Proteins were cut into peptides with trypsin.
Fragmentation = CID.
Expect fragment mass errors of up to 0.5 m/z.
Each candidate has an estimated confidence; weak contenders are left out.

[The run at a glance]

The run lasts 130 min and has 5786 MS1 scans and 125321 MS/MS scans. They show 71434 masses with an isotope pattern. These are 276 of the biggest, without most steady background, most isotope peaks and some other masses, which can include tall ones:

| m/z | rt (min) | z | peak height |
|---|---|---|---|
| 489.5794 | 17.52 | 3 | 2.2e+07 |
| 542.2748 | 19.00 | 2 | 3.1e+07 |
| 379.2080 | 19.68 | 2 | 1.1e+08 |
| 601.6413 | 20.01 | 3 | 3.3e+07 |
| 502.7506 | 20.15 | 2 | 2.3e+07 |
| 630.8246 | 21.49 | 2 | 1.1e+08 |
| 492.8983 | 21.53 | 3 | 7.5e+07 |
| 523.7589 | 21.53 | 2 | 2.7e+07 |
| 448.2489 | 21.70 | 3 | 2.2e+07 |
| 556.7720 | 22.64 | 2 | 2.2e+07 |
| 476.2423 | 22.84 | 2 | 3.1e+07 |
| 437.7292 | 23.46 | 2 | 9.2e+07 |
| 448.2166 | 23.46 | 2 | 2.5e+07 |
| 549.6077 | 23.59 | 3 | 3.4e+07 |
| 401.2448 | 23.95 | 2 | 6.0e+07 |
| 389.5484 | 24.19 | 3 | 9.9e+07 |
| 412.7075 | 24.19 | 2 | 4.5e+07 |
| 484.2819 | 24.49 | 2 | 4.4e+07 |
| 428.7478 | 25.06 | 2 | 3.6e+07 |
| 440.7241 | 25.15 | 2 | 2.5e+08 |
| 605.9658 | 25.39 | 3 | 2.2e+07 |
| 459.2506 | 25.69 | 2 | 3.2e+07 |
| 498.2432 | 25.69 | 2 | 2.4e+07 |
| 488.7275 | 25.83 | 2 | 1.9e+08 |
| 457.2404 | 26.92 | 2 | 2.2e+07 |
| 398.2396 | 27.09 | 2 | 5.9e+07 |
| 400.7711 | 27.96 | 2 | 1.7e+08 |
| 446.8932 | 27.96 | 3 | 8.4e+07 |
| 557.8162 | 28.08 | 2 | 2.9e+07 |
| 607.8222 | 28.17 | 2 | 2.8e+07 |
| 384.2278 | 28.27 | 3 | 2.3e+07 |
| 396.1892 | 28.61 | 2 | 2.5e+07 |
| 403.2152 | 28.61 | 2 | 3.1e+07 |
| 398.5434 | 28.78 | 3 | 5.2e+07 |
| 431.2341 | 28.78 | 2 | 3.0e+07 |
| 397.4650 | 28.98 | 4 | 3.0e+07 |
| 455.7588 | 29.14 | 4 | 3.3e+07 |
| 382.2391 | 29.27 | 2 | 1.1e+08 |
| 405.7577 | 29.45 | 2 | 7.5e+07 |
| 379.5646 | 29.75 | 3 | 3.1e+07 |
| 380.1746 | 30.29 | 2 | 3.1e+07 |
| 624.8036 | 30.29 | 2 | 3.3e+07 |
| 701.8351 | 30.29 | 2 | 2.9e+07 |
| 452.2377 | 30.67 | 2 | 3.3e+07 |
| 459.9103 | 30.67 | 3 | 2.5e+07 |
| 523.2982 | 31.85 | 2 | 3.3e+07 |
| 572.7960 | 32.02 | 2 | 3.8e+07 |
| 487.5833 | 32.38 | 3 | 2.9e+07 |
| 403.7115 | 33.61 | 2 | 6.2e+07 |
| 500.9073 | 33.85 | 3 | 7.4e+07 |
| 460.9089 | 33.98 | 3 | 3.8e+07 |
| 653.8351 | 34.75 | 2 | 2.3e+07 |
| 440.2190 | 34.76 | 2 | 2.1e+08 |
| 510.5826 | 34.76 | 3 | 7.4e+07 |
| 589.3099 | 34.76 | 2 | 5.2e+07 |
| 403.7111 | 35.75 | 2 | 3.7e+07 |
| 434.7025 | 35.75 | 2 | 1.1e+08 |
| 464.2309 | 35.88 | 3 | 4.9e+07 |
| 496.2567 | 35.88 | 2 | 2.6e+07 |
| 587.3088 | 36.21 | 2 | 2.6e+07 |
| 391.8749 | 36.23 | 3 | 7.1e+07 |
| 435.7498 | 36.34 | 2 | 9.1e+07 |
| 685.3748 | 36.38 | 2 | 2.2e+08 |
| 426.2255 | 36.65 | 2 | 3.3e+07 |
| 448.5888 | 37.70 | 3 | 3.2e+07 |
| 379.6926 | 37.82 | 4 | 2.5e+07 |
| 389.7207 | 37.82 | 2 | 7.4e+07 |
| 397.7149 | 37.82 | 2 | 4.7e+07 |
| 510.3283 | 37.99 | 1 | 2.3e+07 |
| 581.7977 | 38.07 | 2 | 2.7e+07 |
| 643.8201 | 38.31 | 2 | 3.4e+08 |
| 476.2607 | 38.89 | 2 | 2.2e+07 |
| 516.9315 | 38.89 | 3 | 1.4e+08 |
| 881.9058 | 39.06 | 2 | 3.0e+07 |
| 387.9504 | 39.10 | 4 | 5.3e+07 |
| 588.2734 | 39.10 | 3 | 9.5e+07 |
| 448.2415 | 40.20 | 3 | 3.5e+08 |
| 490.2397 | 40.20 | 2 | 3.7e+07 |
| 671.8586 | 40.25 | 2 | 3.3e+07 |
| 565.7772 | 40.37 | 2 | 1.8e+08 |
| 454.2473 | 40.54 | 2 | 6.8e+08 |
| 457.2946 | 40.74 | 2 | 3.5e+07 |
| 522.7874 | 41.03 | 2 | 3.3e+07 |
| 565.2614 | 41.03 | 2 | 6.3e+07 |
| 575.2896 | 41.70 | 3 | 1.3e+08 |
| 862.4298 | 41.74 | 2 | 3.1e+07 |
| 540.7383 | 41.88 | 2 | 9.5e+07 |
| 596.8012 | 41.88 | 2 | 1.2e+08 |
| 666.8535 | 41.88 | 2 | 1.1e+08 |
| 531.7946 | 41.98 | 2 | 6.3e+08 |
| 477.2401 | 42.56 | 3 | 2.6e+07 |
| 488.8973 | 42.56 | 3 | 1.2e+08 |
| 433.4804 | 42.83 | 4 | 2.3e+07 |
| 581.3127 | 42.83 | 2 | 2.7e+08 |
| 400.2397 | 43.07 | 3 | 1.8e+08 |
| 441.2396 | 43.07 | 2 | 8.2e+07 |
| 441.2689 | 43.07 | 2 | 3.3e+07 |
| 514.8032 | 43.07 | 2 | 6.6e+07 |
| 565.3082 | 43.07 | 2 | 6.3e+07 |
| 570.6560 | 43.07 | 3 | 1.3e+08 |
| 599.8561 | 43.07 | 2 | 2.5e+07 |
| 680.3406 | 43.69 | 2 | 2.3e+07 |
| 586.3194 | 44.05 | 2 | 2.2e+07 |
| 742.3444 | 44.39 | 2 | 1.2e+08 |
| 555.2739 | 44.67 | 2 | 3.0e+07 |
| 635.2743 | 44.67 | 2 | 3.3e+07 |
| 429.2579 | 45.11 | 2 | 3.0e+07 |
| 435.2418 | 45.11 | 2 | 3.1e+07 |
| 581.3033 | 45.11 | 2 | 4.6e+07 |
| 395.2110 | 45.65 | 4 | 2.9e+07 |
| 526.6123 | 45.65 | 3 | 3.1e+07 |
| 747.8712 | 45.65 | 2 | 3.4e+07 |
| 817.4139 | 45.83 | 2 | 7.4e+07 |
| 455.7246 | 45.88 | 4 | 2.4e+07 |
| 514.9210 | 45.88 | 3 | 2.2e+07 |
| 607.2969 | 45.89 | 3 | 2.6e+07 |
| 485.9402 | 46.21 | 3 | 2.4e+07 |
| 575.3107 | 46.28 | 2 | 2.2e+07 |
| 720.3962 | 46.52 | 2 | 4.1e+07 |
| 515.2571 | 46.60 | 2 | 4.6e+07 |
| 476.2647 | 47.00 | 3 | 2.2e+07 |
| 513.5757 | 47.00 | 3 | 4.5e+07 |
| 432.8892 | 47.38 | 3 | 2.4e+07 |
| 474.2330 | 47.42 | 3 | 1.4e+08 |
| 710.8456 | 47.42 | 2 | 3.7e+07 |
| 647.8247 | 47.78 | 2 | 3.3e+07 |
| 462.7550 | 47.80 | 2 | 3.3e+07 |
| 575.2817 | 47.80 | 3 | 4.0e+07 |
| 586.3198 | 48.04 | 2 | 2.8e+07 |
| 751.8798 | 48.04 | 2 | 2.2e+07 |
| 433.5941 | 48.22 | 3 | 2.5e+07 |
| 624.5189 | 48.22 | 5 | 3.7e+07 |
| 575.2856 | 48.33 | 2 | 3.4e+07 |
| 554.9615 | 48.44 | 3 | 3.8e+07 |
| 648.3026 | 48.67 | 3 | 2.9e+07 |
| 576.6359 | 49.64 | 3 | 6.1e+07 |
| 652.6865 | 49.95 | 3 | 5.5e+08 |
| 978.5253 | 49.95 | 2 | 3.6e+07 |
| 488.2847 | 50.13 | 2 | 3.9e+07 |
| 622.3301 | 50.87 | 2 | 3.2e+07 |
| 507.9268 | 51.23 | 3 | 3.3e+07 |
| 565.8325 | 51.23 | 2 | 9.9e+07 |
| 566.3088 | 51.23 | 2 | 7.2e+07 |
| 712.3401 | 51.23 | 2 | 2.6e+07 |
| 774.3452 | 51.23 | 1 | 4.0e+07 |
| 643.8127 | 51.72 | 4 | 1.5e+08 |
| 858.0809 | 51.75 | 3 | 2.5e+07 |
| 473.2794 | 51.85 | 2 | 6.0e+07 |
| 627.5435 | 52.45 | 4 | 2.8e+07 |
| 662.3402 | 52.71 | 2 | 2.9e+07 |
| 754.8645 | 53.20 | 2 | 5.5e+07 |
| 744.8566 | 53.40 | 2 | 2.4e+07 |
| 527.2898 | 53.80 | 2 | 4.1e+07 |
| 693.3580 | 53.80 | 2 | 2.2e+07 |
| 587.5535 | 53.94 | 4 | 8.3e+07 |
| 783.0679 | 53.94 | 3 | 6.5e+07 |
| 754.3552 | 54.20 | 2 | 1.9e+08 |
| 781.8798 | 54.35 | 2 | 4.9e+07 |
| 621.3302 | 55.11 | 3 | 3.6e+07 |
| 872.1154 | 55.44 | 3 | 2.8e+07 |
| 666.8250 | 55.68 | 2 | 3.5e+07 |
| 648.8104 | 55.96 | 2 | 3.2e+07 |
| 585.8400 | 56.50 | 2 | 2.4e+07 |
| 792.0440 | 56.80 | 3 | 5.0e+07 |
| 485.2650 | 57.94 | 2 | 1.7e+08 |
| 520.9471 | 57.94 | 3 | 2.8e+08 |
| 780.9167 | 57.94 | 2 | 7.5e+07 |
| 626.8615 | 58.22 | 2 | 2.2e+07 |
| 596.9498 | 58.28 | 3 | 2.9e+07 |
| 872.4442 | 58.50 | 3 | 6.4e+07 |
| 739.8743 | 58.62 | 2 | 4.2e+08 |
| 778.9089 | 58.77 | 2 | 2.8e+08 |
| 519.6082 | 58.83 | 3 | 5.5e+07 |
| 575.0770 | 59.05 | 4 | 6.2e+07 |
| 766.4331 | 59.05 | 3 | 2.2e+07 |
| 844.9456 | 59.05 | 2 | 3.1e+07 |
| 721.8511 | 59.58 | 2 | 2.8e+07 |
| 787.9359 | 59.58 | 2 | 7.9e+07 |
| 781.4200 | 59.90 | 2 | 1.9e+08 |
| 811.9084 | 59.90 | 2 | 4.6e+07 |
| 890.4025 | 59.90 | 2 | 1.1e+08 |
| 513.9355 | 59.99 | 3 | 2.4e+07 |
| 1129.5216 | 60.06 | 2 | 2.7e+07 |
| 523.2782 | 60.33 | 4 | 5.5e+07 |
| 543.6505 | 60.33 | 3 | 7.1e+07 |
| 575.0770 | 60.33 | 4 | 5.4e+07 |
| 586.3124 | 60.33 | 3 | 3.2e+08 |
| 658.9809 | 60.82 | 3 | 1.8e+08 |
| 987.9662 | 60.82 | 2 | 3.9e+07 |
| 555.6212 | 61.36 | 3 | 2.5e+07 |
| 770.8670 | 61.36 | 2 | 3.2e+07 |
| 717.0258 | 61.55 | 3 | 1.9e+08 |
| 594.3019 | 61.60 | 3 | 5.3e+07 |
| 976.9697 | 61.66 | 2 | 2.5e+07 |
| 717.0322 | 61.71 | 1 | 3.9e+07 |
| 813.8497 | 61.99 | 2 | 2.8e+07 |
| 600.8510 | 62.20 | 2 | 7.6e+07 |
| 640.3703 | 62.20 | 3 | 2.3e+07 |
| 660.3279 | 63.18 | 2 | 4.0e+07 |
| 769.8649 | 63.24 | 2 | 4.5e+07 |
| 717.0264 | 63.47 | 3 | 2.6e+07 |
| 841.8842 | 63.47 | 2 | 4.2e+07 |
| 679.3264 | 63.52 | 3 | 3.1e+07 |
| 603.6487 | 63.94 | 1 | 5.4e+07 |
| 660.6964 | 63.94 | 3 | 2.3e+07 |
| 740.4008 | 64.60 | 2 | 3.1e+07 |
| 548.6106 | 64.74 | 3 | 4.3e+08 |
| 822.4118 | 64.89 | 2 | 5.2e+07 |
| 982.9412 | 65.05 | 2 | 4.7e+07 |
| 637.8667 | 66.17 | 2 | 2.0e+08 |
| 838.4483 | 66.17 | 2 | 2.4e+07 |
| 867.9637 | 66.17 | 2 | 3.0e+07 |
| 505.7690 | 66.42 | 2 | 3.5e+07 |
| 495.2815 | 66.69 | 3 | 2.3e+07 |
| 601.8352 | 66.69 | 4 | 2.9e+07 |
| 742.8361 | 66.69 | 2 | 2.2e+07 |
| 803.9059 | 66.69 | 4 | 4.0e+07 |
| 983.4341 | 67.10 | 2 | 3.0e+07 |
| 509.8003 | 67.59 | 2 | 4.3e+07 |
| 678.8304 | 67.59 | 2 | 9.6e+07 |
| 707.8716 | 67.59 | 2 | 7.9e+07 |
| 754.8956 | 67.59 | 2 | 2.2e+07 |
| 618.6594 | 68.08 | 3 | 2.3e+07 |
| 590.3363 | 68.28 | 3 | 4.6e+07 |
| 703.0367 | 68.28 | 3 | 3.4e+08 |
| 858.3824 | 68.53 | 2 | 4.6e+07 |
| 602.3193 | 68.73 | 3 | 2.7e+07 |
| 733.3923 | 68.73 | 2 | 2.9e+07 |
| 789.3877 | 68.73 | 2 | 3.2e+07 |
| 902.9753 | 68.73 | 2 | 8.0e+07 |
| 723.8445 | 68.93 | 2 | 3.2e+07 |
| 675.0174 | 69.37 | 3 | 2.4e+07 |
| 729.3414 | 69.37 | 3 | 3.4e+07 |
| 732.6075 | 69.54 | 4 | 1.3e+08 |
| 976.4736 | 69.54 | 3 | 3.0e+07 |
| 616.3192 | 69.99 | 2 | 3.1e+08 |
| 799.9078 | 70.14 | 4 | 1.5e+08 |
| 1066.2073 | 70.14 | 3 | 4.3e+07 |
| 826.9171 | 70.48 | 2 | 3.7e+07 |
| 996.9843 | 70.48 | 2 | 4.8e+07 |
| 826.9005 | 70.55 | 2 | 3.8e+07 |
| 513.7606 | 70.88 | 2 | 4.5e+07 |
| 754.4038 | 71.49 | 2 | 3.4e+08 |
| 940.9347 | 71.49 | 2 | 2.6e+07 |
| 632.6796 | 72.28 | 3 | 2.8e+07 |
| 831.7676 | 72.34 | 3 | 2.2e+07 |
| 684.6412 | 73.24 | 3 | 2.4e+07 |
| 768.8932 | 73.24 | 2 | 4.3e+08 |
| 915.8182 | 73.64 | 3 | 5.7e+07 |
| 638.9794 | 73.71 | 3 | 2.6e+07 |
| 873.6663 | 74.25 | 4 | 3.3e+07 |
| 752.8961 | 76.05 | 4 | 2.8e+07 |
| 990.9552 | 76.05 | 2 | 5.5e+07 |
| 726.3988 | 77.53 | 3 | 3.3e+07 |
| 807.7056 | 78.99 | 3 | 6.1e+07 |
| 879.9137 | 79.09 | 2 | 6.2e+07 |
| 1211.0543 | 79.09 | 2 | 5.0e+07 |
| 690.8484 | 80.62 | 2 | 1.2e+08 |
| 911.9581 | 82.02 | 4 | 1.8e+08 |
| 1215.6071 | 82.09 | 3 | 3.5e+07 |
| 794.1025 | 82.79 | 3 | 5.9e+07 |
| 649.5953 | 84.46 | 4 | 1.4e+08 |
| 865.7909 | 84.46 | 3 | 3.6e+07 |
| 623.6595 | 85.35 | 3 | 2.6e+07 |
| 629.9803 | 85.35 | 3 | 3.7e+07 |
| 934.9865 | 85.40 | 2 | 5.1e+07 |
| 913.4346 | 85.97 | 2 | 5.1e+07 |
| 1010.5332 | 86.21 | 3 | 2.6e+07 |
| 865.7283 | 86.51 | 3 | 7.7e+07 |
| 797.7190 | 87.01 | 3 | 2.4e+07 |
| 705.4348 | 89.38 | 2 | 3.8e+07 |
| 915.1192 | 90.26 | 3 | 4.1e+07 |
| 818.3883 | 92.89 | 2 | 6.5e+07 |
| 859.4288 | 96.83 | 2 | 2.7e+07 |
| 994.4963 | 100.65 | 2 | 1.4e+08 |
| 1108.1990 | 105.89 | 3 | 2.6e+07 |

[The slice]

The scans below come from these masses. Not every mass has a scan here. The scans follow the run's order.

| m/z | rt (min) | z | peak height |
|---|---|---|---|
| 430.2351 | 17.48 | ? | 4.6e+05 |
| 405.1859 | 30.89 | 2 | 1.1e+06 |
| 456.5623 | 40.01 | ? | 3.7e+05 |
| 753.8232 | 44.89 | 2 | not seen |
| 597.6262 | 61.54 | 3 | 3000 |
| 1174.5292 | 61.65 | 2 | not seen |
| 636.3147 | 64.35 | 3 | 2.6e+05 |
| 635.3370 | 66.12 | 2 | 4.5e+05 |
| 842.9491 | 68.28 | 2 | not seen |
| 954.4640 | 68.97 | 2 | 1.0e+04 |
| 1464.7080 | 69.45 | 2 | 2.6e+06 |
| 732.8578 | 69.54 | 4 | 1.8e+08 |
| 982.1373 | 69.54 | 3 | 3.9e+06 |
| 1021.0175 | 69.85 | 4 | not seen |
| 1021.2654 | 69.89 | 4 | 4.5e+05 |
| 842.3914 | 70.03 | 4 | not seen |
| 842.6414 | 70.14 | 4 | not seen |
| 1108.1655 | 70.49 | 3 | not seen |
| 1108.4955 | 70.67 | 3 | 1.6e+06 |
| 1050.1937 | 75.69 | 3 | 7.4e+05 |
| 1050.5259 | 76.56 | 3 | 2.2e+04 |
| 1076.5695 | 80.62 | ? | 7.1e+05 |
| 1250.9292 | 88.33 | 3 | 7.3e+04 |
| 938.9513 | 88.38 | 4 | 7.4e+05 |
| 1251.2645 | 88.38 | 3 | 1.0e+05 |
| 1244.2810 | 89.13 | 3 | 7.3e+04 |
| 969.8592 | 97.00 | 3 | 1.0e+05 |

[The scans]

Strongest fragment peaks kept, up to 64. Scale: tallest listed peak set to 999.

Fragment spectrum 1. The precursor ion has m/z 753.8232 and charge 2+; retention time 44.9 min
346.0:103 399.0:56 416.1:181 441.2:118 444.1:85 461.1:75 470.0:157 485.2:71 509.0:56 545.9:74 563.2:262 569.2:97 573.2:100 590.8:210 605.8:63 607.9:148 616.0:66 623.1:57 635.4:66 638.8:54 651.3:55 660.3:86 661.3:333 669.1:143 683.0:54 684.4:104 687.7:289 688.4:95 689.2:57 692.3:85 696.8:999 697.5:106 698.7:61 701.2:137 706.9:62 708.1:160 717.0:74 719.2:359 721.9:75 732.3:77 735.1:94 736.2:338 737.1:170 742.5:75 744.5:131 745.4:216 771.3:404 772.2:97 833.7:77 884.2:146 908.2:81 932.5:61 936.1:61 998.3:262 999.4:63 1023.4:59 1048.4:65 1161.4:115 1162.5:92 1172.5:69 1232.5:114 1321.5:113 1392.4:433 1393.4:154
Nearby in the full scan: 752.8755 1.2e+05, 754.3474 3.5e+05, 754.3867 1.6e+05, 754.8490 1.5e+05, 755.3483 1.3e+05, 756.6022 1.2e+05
Peaks accounted for: 470.0 [y3 +C(cam)YK]; 569.2 [y4 +V]; 771.3 [y6 +SD]; 884.2 [y7 +I]; 998.3 [y8 +N]; 1161.4 [y9 +Y]; 1232.5 [y10 +A]; 346.0 [b3 +C(cam)NA]; 509.0 [b4 +Y]; 623.1 [b5 +N]; 736.2 [b6 +I]; 719.2 [b6-NH3]; 737.1 [b6 isotope]; 772.2 [y6 isotope]; 999.4 [y8 isotope]; 1162.5 [y9 isotope]
Ranked matches:
- C(cam)NAYNISDVC(cam)YK	0.99

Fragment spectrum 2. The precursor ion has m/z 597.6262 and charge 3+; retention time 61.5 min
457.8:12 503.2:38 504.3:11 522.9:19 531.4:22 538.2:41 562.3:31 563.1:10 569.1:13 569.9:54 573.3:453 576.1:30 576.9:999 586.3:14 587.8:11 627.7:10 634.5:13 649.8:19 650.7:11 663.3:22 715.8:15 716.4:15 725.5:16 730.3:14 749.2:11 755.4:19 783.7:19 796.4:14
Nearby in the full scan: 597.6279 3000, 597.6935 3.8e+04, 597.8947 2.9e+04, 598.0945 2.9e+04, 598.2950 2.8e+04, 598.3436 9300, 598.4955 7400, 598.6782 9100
Peaks accounted for: 503.2 [y8++]; 538.2 [b9++]
Ranked matches:
- LLEMEGLEC(cam)ELDALR	0.60

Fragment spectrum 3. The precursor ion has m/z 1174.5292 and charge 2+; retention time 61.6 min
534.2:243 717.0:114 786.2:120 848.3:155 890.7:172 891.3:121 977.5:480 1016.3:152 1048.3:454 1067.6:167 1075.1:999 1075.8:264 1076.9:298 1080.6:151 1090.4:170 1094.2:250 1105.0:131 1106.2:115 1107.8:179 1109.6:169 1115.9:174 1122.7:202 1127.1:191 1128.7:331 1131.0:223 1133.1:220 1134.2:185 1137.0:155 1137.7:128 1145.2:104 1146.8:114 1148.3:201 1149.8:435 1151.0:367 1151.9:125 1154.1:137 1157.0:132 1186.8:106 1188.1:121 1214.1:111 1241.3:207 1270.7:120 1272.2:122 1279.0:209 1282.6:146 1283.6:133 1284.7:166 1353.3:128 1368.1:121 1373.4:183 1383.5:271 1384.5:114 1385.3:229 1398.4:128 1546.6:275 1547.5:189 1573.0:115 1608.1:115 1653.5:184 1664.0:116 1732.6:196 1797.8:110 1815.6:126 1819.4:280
Peaks accounted for: 534.2 [y6]; 848.3 [y9 +NSI]; 977.5 [y10 +E]; 1048.3 [y11 +A]; 1282.6 [y13 +CM]; 1383.5 [y14 +T]; 1546.6 [y15 +Y]; 1732.6 [y17 +GE]; 1819.4 [y18 +S]; 1353.3 [b13-H2O]; 1283.6 [y13 isotope]; 1384.5 [y14 isotope]; 1547.5 [y15 isotope]
Ranked matches:
- VSINDSGEYTCMAENSIGTAASK	0.90

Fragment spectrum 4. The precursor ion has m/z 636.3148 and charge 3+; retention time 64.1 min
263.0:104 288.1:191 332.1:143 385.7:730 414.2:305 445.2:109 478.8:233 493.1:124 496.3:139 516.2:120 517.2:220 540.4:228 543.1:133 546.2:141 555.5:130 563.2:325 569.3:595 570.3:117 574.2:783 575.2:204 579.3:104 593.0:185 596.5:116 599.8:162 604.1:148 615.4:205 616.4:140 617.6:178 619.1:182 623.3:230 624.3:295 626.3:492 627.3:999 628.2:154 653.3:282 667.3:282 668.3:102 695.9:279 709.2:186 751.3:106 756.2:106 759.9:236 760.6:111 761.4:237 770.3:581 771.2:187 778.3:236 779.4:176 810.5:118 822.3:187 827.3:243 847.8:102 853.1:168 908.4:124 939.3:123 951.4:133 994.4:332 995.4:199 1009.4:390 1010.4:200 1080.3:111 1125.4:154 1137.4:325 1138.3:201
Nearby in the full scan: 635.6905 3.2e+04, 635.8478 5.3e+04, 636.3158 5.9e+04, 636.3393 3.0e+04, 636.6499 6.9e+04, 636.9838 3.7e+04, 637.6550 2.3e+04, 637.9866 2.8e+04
Peaks accounted for: 288.1 [y2 +IR]; 517.2 [y4 +ND]; 574.2 [y5 +G]; 770.3 [y7 +PV]; 385.7 [y7++]; 827.3 [y8 +G]; 414.2 [y8++]; 478.8 [y9++ +E]; 543.1 [y10++ +E]; 599.8 [y11++ +L]; 546.2 [b5]; 709.2 [b6 +Y]; 822.3 [b7 +L]; 951.4 [b8 +E]; 1080.3 [b9 +E]; 1137.4 [b10 +G]; 569.3 [b10++]; 617.6 [b11++ +P]; 667.3 [b12++ +V]; 695.9 [b13++ +G]; 810.5 [b15++ +ND]; 939.3 [y9-NH3]; 575.2 [y5 isotope]; 771.2 [y7 isotope]; 1138.3 [b10 isotope]
Ranked matches:
- FLGNNYLEEGPVGNDIR	0.99

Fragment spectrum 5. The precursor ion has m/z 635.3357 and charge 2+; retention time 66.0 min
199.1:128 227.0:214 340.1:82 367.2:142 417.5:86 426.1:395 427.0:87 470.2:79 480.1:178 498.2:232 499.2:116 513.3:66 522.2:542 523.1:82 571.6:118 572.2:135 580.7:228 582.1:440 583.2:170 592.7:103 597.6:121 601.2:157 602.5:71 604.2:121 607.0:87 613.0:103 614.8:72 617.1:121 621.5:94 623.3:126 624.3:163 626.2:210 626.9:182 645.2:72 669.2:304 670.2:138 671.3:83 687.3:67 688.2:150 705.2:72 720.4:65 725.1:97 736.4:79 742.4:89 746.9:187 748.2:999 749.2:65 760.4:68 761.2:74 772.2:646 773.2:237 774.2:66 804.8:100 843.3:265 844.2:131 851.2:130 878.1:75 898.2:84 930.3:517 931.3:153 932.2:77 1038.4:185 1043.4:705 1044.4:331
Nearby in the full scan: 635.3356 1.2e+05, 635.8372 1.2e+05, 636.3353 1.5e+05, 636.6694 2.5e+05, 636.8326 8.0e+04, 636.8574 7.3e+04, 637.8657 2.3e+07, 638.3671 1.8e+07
Peaks accounted for: 582.1 [y4]; 669.2 [y5 +S]; 772.2 [y6 +C]; 843.3 [y7 +A]; 930.3 [y8 +S]; 1043.4 [y9 +L]; 522.2 [y9++]; 227.0 [b2 +LI]; 340.1 [b3 +L]; 498.2 [b5 +SA]; 601.2 [b6 +C]; 688.2 [b7 +S]; 513.3 [y9-H2O++]; 480.1 [b5-H2O]; 199.1 [a2]; 470.2 [a5]; 626.2 [precursor-H2O++]; 773.2 [y6 isotope]; 844.2 [y7 isotope]; 931.3 [y8 isotope]; 1044.4 [y9 isotope]
Ranked matches:
- LILSACSPYFR	0.99

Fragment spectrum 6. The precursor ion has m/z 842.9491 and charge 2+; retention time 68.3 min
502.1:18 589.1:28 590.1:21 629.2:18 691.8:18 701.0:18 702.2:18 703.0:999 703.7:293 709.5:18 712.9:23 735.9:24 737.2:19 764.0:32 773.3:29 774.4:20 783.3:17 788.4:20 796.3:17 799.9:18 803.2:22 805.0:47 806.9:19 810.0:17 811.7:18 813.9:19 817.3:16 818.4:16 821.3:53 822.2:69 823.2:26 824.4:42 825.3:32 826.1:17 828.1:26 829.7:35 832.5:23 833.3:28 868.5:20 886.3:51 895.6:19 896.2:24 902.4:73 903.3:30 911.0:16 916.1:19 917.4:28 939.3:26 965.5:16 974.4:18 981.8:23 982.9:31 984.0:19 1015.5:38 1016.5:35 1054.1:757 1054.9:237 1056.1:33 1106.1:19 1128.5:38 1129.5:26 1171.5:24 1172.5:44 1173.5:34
Peaks accounted for: nothing assigned
Ranked matches: no peptide assigned

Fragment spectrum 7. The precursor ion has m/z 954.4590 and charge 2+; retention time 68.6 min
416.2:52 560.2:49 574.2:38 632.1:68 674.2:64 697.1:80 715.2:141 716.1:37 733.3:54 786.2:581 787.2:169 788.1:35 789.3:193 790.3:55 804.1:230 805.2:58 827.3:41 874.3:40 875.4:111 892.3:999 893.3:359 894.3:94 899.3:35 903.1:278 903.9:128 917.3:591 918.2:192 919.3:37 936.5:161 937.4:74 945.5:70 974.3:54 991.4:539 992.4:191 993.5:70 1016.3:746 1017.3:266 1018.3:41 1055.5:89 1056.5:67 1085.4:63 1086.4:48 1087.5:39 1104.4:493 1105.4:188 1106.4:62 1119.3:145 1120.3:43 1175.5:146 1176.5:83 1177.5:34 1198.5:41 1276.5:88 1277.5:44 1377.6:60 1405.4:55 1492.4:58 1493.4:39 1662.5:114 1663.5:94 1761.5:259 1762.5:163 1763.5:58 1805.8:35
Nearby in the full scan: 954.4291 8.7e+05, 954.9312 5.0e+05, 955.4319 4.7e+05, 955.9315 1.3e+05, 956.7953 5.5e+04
Peaks accounted for: 574.2 [y5]; 827.3 [y8 +GPV]; 1085.4 [y10 +EE]; 1198.5 [y11 +L]; 945.5 [precursor-H2O++]; 1086.4 [y10 isotope]
Ranked matches:
- FLGNN(deam)YLEEGPVGNDIR	0.15
- FLGN(deam)NYLEEGPVGNDIR	0.10
- PRNYGLTDEEKAEEEK	0.05

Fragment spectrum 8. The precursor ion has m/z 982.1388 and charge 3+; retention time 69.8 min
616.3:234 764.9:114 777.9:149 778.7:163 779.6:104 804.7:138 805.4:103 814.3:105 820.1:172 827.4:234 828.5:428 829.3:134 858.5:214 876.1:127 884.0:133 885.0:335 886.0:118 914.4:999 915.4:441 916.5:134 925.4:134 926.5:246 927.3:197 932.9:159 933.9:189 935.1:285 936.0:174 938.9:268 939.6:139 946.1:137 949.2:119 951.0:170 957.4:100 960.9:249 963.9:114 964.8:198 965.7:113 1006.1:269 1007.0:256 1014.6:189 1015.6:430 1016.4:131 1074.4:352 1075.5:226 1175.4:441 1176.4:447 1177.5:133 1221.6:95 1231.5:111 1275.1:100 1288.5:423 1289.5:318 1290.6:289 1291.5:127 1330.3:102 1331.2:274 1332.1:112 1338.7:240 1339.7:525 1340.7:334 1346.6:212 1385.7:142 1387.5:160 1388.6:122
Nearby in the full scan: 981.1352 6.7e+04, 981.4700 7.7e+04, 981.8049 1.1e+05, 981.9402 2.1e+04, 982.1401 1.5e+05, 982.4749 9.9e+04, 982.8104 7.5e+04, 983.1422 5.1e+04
Peaks accounted for: 616.3 [y6]; 914.4 [y9 +PSN]; 1074.4 [y10 +C(cam)]; 1175.4 [y11 +T]; 1288.5 [y12 +L]; 1339.7 [y23++]; 778.7 [b13++]; 828.5 [b14++ +V]; 885.0 [b15++ +L]; 1015.6 [b17++ +TC(cam)]; 926.5 [b16-H2O++]; 915.4 [y9 isotope]; 1075.5 [y10 isotope]; 1289.5 [y12 isotope]
Ranked matches:
- AGHPFM(ox)WN(deam)QHLGYVLTC(cam)PSNLGTGLR via the M+1 peak	0.35
- AGHPFM(ox)WNQ(deam)HLGYVLTC(cam)PSNLGTGLR via the M+1 peak	0.30
- AGHPFM(ox)WNQ(deam)HLGYVLTC(cam)PSN(deam)LGTGLR	0.10

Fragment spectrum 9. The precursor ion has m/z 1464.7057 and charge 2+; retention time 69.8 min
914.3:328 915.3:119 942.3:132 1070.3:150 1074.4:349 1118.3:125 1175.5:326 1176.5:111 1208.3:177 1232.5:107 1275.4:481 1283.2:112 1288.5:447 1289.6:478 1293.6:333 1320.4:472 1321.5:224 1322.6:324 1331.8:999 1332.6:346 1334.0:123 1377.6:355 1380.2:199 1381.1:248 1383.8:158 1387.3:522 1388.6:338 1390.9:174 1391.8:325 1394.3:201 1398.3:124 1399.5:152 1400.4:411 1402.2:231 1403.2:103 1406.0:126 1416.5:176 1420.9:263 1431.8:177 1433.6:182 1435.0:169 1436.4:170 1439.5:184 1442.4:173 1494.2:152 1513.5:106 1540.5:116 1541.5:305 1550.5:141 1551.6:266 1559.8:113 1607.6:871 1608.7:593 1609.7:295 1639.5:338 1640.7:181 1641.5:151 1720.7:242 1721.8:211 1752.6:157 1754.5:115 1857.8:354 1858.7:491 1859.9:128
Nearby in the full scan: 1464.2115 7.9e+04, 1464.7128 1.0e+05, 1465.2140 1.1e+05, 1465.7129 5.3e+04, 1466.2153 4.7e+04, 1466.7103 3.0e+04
Peaks accounted for: 914.3 [y9]; 1074.4 [y10 +C(cam)]; 1175.5 [y11 +T]; 1288.5 [y12 +L]; 1550.5 [y14 +YV]; 1607.6 [y15 +G]; 1720.7 [y16 +L]; 1857.8 [y17 +H]; 1331.8 [y23++]; 942.3 [b8]; 1070.3 [b9 +Q]; 1320.4 [b11 +HL]; 1377.6 [b12 +G]; 1540.5 [b13 +Y]; 1639.5 [b14 +V]; 1752.6 [b15 +L]; 915.3 [y9 isotope]; 1176.5 [y11 isotope]; 1321.5 [b11 isotope]; 1608.7 [y15 isotope]; 1640.7 [b14 isotope]; 1721.8 [y16 isotope]; 1858.7 [y17 isotope]
Ranked matches:
- AGHPFMWN(deam)QHLGYVLTC(cam)PSNLGTGLR via the M+1 peak	0.80
- AGHPFMWNEHLGYVLTC(cam)PSNLGTGLR via the M+1 peak	0.10

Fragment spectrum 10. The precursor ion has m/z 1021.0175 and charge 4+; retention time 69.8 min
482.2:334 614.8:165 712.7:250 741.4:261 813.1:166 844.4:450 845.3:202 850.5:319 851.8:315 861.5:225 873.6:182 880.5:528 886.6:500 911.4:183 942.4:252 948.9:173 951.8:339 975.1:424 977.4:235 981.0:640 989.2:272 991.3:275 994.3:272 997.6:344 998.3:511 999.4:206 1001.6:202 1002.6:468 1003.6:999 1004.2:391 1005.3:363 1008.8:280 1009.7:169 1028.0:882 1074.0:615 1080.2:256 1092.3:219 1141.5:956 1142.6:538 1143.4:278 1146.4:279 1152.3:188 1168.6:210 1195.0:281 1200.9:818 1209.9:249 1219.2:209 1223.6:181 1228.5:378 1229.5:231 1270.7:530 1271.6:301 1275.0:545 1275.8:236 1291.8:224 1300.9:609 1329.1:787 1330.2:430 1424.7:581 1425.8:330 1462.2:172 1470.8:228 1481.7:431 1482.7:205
Peaks accounted for: 482.2 [y4]; 844.4 [y7 +SFQ]; 1141.5 [y10 +PTV]; 1228.5 [y11 +S]; 614.8 [y11++]; 1424.7 [y13 +PV]; 1481.7 [y14 +G]; 741.4 [y14++]; 873.6 [y16++ +TY]; 1028.0 [b20++]; 1168.6 [b23++ +PIA]; 1219.2 [b24++ +T]; 813.1 [b24+++]; 1300.9 [b25++ +Y]; 1329.1 [b26++ +G]; 886.6 [b26+++]; 951.8 [b28+++ +PV]; 1470.8 [b29++ +S]; 981.0 [b29+++]; 1270.7 [b37+++]; 989.2 [b8-H2O]; 845.3 [y7 isotope]; 1229.5 [y11 isotope]; 1425.8 [y13 isotope]; 1482.7 [y14 isotope]
Ranked matches:
- EHQEQEPELGGAHAANVASVPIATYGPVSPTVSFQPLPR	0.90

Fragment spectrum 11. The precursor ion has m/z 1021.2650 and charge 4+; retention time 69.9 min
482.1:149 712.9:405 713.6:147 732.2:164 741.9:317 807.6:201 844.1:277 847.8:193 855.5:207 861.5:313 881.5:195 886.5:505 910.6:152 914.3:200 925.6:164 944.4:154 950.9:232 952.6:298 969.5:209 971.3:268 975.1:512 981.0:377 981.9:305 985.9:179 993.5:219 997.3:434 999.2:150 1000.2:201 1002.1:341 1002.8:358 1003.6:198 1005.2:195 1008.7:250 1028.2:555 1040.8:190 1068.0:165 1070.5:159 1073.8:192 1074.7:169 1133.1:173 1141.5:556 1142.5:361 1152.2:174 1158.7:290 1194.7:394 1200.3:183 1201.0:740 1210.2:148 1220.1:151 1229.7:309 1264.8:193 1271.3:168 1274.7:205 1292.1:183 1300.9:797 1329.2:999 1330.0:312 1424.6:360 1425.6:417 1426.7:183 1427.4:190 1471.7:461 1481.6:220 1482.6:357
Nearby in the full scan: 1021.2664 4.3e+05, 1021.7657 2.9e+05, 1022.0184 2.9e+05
Peaks accounted for: 482.1 [y4]; 1141.5 [y10]; 1229.7 [y36+++]; 1028.2 [b20++]; 1133.1 [b22++ +PI]; 1300.9 [b25++ +ATY]; 1329.2 [b26++ +G]; 886.5 [b26+++]; 1427.4 [b28++ +PV]; 981.0 [b29+++ +S]; 925.6 [y8-H2O]; 1005.2 [y19-H2O++]; 1210.2 [b24-H2O++]; 1424.6 [y13 or y28++]; 1481.6 [y30++ or y14]; 1142.5 [y10 isotope]
Ranked matches:
- EHQEQEPELGGAHAANVASVPIATYGPVSPTVSFQPLPR via the M+1 peak	0.45

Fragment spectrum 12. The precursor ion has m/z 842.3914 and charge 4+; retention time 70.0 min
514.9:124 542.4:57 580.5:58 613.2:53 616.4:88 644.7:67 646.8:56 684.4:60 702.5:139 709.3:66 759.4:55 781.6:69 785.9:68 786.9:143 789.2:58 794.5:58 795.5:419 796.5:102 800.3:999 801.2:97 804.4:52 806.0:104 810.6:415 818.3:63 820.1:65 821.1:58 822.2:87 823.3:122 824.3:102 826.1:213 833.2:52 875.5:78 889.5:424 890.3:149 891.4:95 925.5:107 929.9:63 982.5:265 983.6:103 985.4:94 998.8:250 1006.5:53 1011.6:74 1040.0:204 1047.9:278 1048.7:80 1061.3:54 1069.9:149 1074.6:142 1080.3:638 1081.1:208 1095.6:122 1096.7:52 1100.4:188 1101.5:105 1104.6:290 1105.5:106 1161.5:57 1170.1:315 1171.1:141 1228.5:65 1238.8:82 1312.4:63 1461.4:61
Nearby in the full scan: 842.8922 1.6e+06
Peaks accounted for: 709.3 [y6]; 822.2 [y7 +I]; 985.4 [y8 +Y]; 1100.4 [y9 +D]; 1228.5 [y10 +K]; 759.4 [y12++ +C(cam)E]; 889.5 [y14++ +PY]; 982.5 [y16++ +GE]; 1040.0 [y17++ +D]; 1104.6 [y18++ +E]; 1170.1 [y19++ +M]; 1238.8 [y20++ +H]; 826.1 [y20+++]; 1312.4 [y21++ +F]; 998.8 [y25+++]; 1047.9 [y26+++ +F]; 1080.3 [y27+++ +P]; 514.9 [b9++]; 580.5 [b10++ +M]; 702.5 [b12++ +ED]; 795.5 [b14++ +GE]; 925.5 [b16++ +PY]; 1069.9 [b18++ +C(cam)E]; 804.4 [y7-H2O]; 1095.6 [y18-H2O++]; 613.2 [b6-H2O]; 1101.5 [y9 isotope]
Ranked matches:
- KPFGNSLFHMEDGEPYC(cam)EKDYINLFSTK	0.99

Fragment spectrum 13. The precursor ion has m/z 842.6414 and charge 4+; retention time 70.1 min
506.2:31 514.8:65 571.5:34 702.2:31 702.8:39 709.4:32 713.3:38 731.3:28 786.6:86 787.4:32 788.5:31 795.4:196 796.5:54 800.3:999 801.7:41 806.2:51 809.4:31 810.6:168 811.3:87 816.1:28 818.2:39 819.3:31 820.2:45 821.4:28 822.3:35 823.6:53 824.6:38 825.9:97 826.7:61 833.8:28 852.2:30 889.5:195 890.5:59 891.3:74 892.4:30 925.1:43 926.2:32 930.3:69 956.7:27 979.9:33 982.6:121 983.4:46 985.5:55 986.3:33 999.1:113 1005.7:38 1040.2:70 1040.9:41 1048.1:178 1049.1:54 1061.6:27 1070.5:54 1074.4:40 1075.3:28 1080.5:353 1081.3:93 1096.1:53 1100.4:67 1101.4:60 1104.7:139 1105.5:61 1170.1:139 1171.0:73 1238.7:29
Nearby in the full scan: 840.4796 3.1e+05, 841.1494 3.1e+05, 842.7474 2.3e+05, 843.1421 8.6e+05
Peaks accounted for: 709.4 [y6]; 822.3 [y7 +I]; 985.5 [y8 +Y]; 1100.4 [y9 +D]; 889.5 [y14++]; 982.6 [y16++ +GE]; 1104.7 [y18++ +ED]; 1170.1 [y19++ +M]; 999.1 [y25+++]; 1048.1 [y26+++ +F]; 1080.5 [y27+++ +P]; 891.3 [b8]; 795.4 [b14++]; 892.4 [b8 isotope]; 986.3 [y8 isotope]
Ranked matches:
- KPFGNSLFHMEDGEPYC(cam)EKDYINLFSTK via the M+1 peak	0.75
- KPFGN(deam)SLFHMEDGEPYC(cam)EKDYINLFSTK	0.10
Deamidation and a 13C precursor both add about 1 Da.

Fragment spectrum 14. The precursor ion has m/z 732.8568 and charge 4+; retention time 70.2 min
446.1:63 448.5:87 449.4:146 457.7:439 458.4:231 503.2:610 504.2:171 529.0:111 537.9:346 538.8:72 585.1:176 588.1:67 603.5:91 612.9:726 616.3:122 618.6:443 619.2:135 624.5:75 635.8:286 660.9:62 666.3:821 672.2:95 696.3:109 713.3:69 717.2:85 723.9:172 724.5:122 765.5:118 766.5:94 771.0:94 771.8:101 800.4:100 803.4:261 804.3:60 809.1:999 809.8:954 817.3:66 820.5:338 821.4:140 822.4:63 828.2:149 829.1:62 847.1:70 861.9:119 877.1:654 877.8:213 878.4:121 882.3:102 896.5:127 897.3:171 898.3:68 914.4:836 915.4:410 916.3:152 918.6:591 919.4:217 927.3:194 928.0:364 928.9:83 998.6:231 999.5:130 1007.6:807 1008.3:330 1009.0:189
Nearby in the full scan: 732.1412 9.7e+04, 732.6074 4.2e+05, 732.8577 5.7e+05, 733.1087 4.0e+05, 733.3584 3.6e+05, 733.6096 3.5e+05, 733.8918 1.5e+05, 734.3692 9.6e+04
Peaks accounted for: 446.1 [y4]; 503.2 [y5 +G]; 616.3 [y6 +L]; 817.3 [y8 +SN]; 914.4 [y9 +P]; 537.9 [y10++ +C(cam)]; 660.9 [b11++]; 771.0 [b13++ +GY]; 820.5 [b14++ +V]; 877.1 [b15++ +L]; 1007.6 [b17++ +TC(cam)]; 800.4 [y8-NH3]; 896.5 [y9-H2O]; 918.6 [b25+++ or b16-H2O++]; 504.2 [y5 isotope]; 915.4 [y9 isotope]
Ranked matches:
- AGHPFMWN(deam)QHLGYVLTC(cam)PSNLGTGLR via the M+1 peak	0.70
- AGHPFMWNQ(deam)HLGYVLTC(cam)PSNLGTGLR via the M+1 peak	0.20

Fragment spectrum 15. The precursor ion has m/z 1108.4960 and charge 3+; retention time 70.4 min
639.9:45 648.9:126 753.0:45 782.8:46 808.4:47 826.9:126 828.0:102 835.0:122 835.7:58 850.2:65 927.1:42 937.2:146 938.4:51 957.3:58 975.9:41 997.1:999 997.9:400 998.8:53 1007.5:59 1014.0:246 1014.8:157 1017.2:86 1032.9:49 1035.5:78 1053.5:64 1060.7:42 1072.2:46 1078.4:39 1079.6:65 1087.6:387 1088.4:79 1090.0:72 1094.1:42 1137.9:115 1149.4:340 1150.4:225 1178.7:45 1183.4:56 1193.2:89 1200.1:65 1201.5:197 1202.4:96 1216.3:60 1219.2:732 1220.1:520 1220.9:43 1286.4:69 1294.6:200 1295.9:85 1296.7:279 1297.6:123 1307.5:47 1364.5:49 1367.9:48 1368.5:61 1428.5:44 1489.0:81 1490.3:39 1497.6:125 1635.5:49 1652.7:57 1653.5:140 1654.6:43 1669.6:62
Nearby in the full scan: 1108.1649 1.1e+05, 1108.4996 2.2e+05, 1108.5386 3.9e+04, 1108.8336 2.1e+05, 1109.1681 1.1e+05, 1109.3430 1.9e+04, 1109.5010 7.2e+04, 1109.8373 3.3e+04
Peaks accounted for: 850.2 [y8]; 937.2 [y9 +S]; 1149.4 [y11 +PD]; 1296.7 [y12 +F]; 648.9 [y12++]; 1669.6 [y15 +PYI]; 835.0 [y15++]; 1137.9 [y20++]; 1201.5 [y21++ +Q]; 1294.6 [y22++ +W]; 1428.5 [b11]; 1653.5 [b13 +PQ]; 957.3 [b15++ +PY]; 1014.0 [b16++ +I]; 1087.6 [b17++ +F]; 1635.5 [b13-H2O]; 1497.6 [y25++ or a12]; 1150.4 [y11 isotope]; 1297.6 [y12 isotope]; 1654.6 [b13 isotope]
Ranked matches:
- EAEEEFWQNQHPQPYIFPDSPGGTSFER via the M+1 peak	0.85

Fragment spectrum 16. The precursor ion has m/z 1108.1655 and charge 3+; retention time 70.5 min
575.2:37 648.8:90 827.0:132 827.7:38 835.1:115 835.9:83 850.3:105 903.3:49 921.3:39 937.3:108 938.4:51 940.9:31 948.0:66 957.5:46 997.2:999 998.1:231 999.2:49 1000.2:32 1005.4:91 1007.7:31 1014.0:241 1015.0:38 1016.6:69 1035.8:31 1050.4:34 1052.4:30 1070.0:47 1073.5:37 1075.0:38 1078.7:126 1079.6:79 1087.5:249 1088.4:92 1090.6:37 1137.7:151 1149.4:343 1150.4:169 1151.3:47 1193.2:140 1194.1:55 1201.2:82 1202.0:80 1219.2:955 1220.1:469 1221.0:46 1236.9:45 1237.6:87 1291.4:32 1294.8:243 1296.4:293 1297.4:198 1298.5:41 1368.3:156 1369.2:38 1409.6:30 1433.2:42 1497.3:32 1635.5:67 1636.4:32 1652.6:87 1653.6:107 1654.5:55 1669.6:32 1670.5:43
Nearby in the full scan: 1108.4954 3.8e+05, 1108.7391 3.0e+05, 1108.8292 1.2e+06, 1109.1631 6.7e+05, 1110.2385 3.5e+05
Peaks accounted for: 850.3 [y8]; 937.3 [y9 +S]; 1052.4 [y10 +D]; 1149.4 [y11 +P]; 575.2 [y11++]; 1296.4 [y12 +F]; 648.8 [y12++]; 1409.6 [y13 +I]; 1669.6 [y15 +PY]; 835.1 [y15++]; 948.0 [y17++ +PQ]; 1016.6 [y18++ +H]; 1137.7 [y20++ +NQ]; 1294.8 [y22++ +WQ]; 1368.3 [y23++ +F]; 1497.3 [y25++ +EE]; 921.3 [b7]; 1291.4 [b10 +QNQ]; 1653.6 [b13 +HPQ]; 957.5 [b15++ +PY]; 1014.0 [b16++ +I]; 1087.5 [b17++ +F]; 1236.9 [b20++ +PDS]; 1652.6 [y15-NH3]; 903.3 [b7-H2O]; 1635.5 [b13-H2O]; 1005.4 [b16-NH3++ or b16-H2O++]; 938.4 [y9 isotope]; 1150.4 [y11 isotope]; 1297.4 [y12 isotope]; 1636.4 [b13-H2O isotope]; 1654.5 [b13 isotope]
Ranked matches:
- EAEEEFWQNQHPQPYIFPDSPGGTSFER	0.99

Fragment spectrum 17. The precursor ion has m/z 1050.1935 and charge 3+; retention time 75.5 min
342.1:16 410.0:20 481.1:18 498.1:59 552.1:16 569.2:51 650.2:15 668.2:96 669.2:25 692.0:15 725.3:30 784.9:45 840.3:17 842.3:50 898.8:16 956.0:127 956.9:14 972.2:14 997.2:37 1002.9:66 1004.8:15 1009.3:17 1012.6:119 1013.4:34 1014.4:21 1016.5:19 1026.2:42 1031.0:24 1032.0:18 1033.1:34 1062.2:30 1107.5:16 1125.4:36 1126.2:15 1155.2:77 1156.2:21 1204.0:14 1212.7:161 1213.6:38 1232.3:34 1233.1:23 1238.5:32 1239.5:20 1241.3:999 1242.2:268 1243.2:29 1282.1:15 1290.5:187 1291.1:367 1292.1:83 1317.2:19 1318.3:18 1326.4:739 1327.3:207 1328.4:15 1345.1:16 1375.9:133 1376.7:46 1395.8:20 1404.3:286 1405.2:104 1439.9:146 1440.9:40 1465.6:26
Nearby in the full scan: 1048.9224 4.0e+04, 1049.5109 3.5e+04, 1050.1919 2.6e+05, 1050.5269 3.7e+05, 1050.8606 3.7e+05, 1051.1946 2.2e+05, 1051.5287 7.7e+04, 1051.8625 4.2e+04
Peaks accounted for: 784.9 [y15++]; 842.3 [y16++ +D]; 956.0 [y18++ +NI]; 1012.6 [y19++ +L]; 1062.2 [y20++ +V]; 1212.7 [y22++ +DW]; 1241.3 [y23++ +G]; 1290.5 [y24++ +V]; 1326.4 [y25++ +A]; 1375.9 [y26++ +V]; 1404.3 [y27++ +G]; 1439.9 [y28++ +A]; 1002.9 [y29+++ +Q]; 498.1 [b6]; 569.2 [b7 +A]; 668.2 [b8 +V]; 725.3 [b9 +G]; 1026.2 [b11 +DW]; 1125.4 [b12 +V]; 1238.5 [b13 +L]; 1465.6 [b15 +NI]; 669.2 [b8 isotope]; 1126.2 [b12 isotope]; 1239.5 [b13 isotope]
Ranked matches:
- AAQAGVAVGDWVLNIDGENAGSLTHIEAQNK	0.99

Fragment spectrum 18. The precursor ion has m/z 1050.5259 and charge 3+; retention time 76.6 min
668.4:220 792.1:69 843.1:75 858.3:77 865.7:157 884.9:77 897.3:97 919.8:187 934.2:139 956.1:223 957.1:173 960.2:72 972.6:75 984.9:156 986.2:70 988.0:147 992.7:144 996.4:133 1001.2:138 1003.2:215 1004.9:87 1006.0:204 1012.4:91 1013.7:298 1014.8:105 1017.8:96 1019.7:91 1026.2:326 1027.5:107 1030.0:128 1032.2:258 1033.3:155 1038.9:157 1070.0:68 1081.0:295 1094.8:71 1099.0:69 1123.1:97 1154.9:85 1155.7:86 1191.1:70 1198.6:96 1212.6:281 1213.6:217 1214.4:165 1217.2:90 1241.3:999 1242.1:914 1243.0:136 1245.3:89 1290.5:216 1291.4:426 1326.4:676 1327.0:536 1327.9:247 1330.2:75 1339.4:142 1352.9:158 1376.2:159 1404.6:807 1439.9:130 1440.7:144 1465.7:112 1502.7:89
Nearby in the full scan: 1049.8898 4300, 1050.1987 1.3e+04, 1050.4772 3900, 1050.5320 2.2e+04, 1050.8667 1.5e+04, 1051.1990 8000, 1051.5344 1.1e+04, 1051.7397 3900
Peaks accounted for: 956.1 [y18++]; 1012.4 [y19++ +L]; 1212.6 [y22++ +DWV]; 1241.3 [y23++ +G]; 1326.4 [y25++ +AV]; 1404.6 [y27++ +GV]; 1439.9 [y28++ +A]; 960.2 [y28+++]; 668.4 [b8]; 1465.7 [b15]; 1004.9 [b21++]
Ranked matches:
- AAQAGVAVGDWVLNIDGENAGSLTHIEAQNK via the M+1 peak	0.60
- AAQAGVAVGDWVLNIDGENAGSLTHIEAQN(deam)K	0.15
- AAQAGVAVGDWVLNIDGENAGSLTHIEAQ(deam)NK	0.10

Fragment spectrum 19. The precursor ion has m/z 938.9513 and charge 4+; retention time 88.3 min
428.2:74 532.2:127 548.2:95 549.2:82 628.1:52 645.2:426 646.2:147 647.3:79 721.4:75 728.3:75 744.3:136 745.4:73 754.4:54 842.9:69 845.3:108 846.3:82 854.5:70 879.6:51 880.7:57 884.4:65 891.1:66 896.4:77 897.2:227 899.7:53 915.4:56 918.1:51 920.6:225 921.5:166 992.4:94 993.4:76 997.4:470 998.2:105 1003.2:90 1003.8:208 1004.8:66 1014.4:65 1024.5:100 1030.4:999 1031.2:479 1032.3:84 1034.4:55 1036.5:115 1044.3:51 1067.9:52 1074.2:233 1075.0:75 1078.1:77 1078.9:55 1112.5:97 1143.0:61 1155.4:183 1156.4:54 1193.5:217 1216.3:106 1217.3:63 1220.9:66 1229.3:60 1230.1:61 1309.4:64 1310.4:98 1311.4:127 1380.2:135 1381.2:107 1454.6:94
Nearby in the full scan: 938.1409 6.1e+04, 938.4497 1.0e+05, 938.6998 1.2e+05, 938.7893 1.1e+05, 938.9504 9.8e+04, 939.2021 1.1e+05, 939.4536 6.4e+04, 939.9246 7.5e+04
Peaks accounted for: 1193.5 [y10]; 721.4 [b14++]; 842.9 [b16++ +DQ]; 1078.1 [b20++]; 1216.3 [b22++ +EF]; 1380.2 [b25++ +KEA]; 1003.2 [b27+++ +FT]; 1074.2 [b29+++ +VI]; 1112.5 [b30+++ +D]; 1155.4 [b31+++ +Q(deam)]; 728.3 [y6-NH3]; 884.4 [b17-H2O++]; 997.4 [b27-H2O+++]; 1030.4 [b28-H2O+++]
Ranked matches:
- RAGAEGSSNVFSMFDQTQIQEFKEAFTVIDQ(deam)NR via the M+1 peak	0.50
- RAGAEGSSNVFSMFDQTQIQ(deam)EFKEAFTVIDQNR via the M+1 peak	0.25

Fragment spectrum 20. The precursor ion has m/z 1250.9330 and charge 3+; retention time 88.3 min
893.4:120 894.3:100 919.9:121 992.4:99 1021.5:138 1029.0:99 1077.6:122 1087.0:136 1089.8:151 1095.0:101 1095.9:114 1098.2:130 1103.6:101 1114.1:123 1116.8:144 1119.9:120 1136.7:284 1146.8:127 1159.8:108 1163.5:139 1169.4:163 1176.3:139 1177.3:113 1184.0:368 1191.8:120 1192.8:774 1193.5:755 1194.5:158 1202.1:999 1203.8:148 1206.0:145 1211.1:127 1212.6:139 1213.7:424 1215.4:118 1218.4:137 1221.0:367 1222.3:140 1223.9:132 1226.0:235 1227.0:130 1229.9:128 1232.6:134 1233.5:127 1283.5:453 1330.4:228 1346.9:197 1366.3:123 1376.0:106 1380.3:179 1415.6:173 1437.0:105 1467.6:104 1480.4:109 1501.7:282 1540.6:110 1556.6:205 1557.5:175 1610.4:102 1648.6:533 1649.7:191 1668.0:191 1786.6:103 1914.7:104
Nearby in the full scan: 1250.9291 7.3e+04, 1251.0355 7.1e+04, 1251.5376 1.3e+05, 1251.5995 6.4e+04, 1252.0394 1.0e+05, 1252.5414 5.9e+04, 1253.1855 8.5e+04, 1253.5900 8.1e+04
Peaks accounted for: 992.4 [y8]; 1192.8 [y10 +EA]; 1467.6 [y12 +FK]; 1098.2 [y18++]; 1163.5 [b12]; 1556.6 [b15 +MFD]; 893.4 [b17++ +QT]; 1380.3 [b25++]; 1610.4 [b29++]; 1668.0 [b30++ +D]; 1557.5 [b15 isotope]
Ranked matches:
- RAGAEGSSNVFSMFDQTQIQEFKEAFTVIDQNR	0.90

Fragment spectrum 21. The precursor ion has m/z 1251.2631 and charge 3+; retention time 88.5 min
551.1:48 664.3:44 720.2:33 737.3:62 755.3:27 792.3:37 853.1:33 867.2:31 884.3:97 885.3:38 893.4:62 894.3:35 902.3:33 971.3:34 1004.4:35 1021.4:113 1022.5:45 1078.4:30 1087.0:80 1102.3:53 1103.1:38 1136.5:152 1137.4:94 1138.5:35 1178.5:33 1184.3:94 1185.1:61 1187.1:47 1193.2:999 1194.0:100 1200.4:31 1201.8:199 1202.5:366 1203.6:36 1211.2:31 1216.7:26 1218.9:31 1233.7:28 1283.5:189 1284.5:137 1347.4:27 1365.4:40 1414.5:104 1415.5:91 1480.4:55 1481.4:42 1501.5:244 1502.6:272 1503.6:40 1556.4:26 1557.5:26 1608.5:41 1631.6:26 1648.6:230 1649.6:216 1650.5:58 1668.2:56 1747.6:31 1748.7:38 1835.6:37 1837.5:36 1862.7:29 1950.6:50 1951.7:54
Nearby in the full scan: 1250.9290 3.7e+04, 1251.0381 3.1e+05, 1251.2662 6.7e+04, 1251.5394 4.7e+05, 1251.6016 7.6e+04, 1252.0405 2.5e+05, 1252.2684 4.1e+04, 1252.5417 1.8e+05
Peaks accounted for: nothing assigned
Ranked matches: not identified

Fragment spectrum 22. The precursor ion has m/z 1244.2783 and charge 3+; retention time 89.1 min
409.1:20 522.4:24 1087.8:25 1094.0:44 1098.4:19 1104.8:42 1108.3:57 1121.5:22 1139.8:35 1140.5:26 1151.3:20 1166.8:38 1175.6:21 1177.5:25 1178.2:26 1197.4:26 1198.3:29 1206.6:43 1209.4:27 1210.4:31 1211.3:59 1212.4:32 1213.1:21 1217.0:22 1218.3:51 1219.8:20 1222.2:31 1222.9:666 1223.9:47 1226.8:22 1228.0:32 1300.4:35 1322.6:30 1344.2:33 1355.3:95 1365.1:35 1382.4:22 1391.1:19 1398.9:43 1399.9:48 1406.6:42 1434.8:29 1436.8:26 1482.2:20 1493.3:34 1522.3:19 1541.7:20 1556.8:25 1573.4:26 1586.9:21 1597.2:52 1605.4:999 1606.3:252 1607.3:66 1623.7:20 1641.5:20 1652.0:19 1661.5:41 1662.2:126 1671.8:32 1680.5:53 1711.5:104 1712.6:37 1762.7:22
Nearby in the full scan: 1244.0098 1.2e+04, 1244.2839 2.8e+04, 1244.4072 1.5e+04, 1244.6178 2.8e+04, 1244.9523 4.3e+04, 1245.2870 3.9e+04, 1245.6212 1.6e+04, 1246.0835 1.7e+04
Peaks accounted for: 1322.6 [y11]; 1434.8 [y24++]; 1556.8 [y26++ +ED]; 1605.4 [y27++ +P]; 1662.2 [y28++ +L]; 1711.5 [y29++ +V]; 522.4 [b5]; 1206.6 [b11]; 1573.4 [b27++]; 1623.7 [b28++ +T]; 1680.5 [b29++ +L]
Ranked matches:
- LPVVLPEDTEIYMYEASEETVIEEEHVTLPQK	0.90

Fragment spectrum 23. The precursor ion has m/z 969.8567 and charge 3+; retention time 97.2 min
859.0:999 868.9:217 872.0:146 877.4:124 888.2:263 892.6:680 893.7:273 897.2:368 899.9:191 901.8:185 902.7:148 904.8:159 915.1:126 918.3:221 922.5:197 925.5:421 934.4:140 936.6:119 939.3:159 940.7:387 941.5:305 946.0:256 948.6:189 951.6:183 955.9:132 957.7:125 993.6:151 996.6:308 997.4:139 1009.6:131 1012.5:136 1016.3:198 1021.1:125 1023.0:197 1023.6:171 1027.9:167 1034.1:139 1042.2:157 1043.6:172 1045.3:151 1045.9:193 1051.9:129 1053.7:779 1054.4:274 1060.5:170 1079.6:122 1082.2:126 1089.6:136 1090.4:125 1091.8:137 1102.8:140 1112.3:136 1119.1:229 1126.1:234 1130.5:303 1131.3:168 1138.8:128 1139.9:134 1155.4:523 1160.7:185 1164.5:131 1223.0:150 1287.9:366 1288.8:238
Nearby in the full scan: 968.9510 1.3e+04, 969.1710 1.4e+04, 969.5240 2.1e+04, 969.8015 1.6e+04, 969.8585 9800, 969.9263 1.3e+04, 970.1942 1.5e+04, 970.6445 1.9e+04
Peaks accounted for: 897.2 [y18++]; 1053.7 [y21++ +LLS]; 1287.9 [y26++]; 859.0 [y26+++]; 940.7 [y19++ or y29+++]
Ranked matches:
- SSASPTGNVLLSPLSVATALSALSLGAEHR via the M+1 peak	0.55

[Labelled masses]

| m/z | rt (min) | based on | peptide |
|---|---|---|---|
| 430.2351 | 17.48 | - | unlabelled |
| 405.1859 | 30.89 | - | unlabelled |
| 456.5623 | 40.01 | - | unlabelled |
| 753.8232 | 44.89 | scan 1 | C(cam)NAYNISDVC(cam)YK |
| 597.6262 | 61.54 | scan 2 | LLEMEGLEC(cam)ELDALR (uncertain) |
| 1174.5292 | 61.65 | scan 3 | VSINDSGEYTCMAENSIGTAASK |
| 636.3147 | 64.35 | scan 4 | FLGNNYLEEGPVGNDIR |
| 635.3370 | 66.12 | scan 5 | LILSACSPYFR |
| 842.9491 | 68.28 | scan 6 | unlabelled |
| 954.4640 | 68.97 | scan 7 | FLGNN(deam)YLEEGPVGNDIR (only a guess) |
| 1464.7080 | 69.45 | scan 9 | AGHPFMWN(deam)QHLGYVLTC(cam)PSNLGTGLR via the M+1 peak (uncertain) |
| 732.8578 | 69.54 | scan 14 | AGHPFMWN(deam)QHLGYVLTC(cam)PSNLGTGLR via the M+1 peak (uncertain) |
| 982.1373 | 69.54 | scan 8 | AGHPFM(ox)WN(deam)QHLGYVLTC(cam)PSNLGTGLR via the M+1 peak (only a guess) |
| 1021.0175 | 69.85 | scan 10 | EHQEQEPELGGAHAANVASVPIATYGPVSPTVSFQPLPR |
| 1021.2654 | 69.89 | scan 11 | EHQEQEPELGGAHAANVASVPIATYGPVSPTVSFQPLPR via the M+1 peak (only a guess) |
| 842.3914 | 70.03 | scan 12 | KPFGNSLFHMEDGEPYC(cam)EKDYINLFSTK |
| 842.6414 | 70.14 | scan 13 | KPFGNSLFHMEDGEPYC(cam)EKDYINLFSTK via the M+1 peak (uncertain) |
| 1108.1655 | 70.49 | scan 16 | EAEEEFWQNQHPQPYIFPDSPGGTSFER |
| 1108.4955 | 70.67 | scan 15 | EAEEEFWQNQHPQPYIFPDSPGGTSFER via the M+1 peak |
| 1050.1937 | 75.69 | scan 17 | AAQAGVAVGDWVLNIDGENAGSLTHIEAQNK |
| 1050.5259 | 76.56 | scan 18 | AAQAGVAVGDWVLNIDGENAGSLTHIEAQNK via the M+1 peak (modification uncertain) |
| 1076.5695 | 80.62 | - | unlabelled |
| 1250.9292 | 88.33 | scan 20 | RAGAEGSSNVFSMFDQTQIQEFKEAFTVIDQNR |
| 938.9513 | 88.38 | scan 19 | RAGAEGSSNVFSMFDQTQIQEFKEAFTVIDQ(deam)NR via the M+1 peak (uncertain) |
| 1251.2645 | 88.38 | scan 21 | unlabelled |
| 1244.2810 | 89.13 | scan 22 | LPVVLPEDTEIYMYEASEETVIEEEHVTLPQK |
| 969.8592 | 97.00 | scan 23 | SSASPTGNVLLSPLSVATALSALSLGAEHR via the M+1 peak (uncertain) |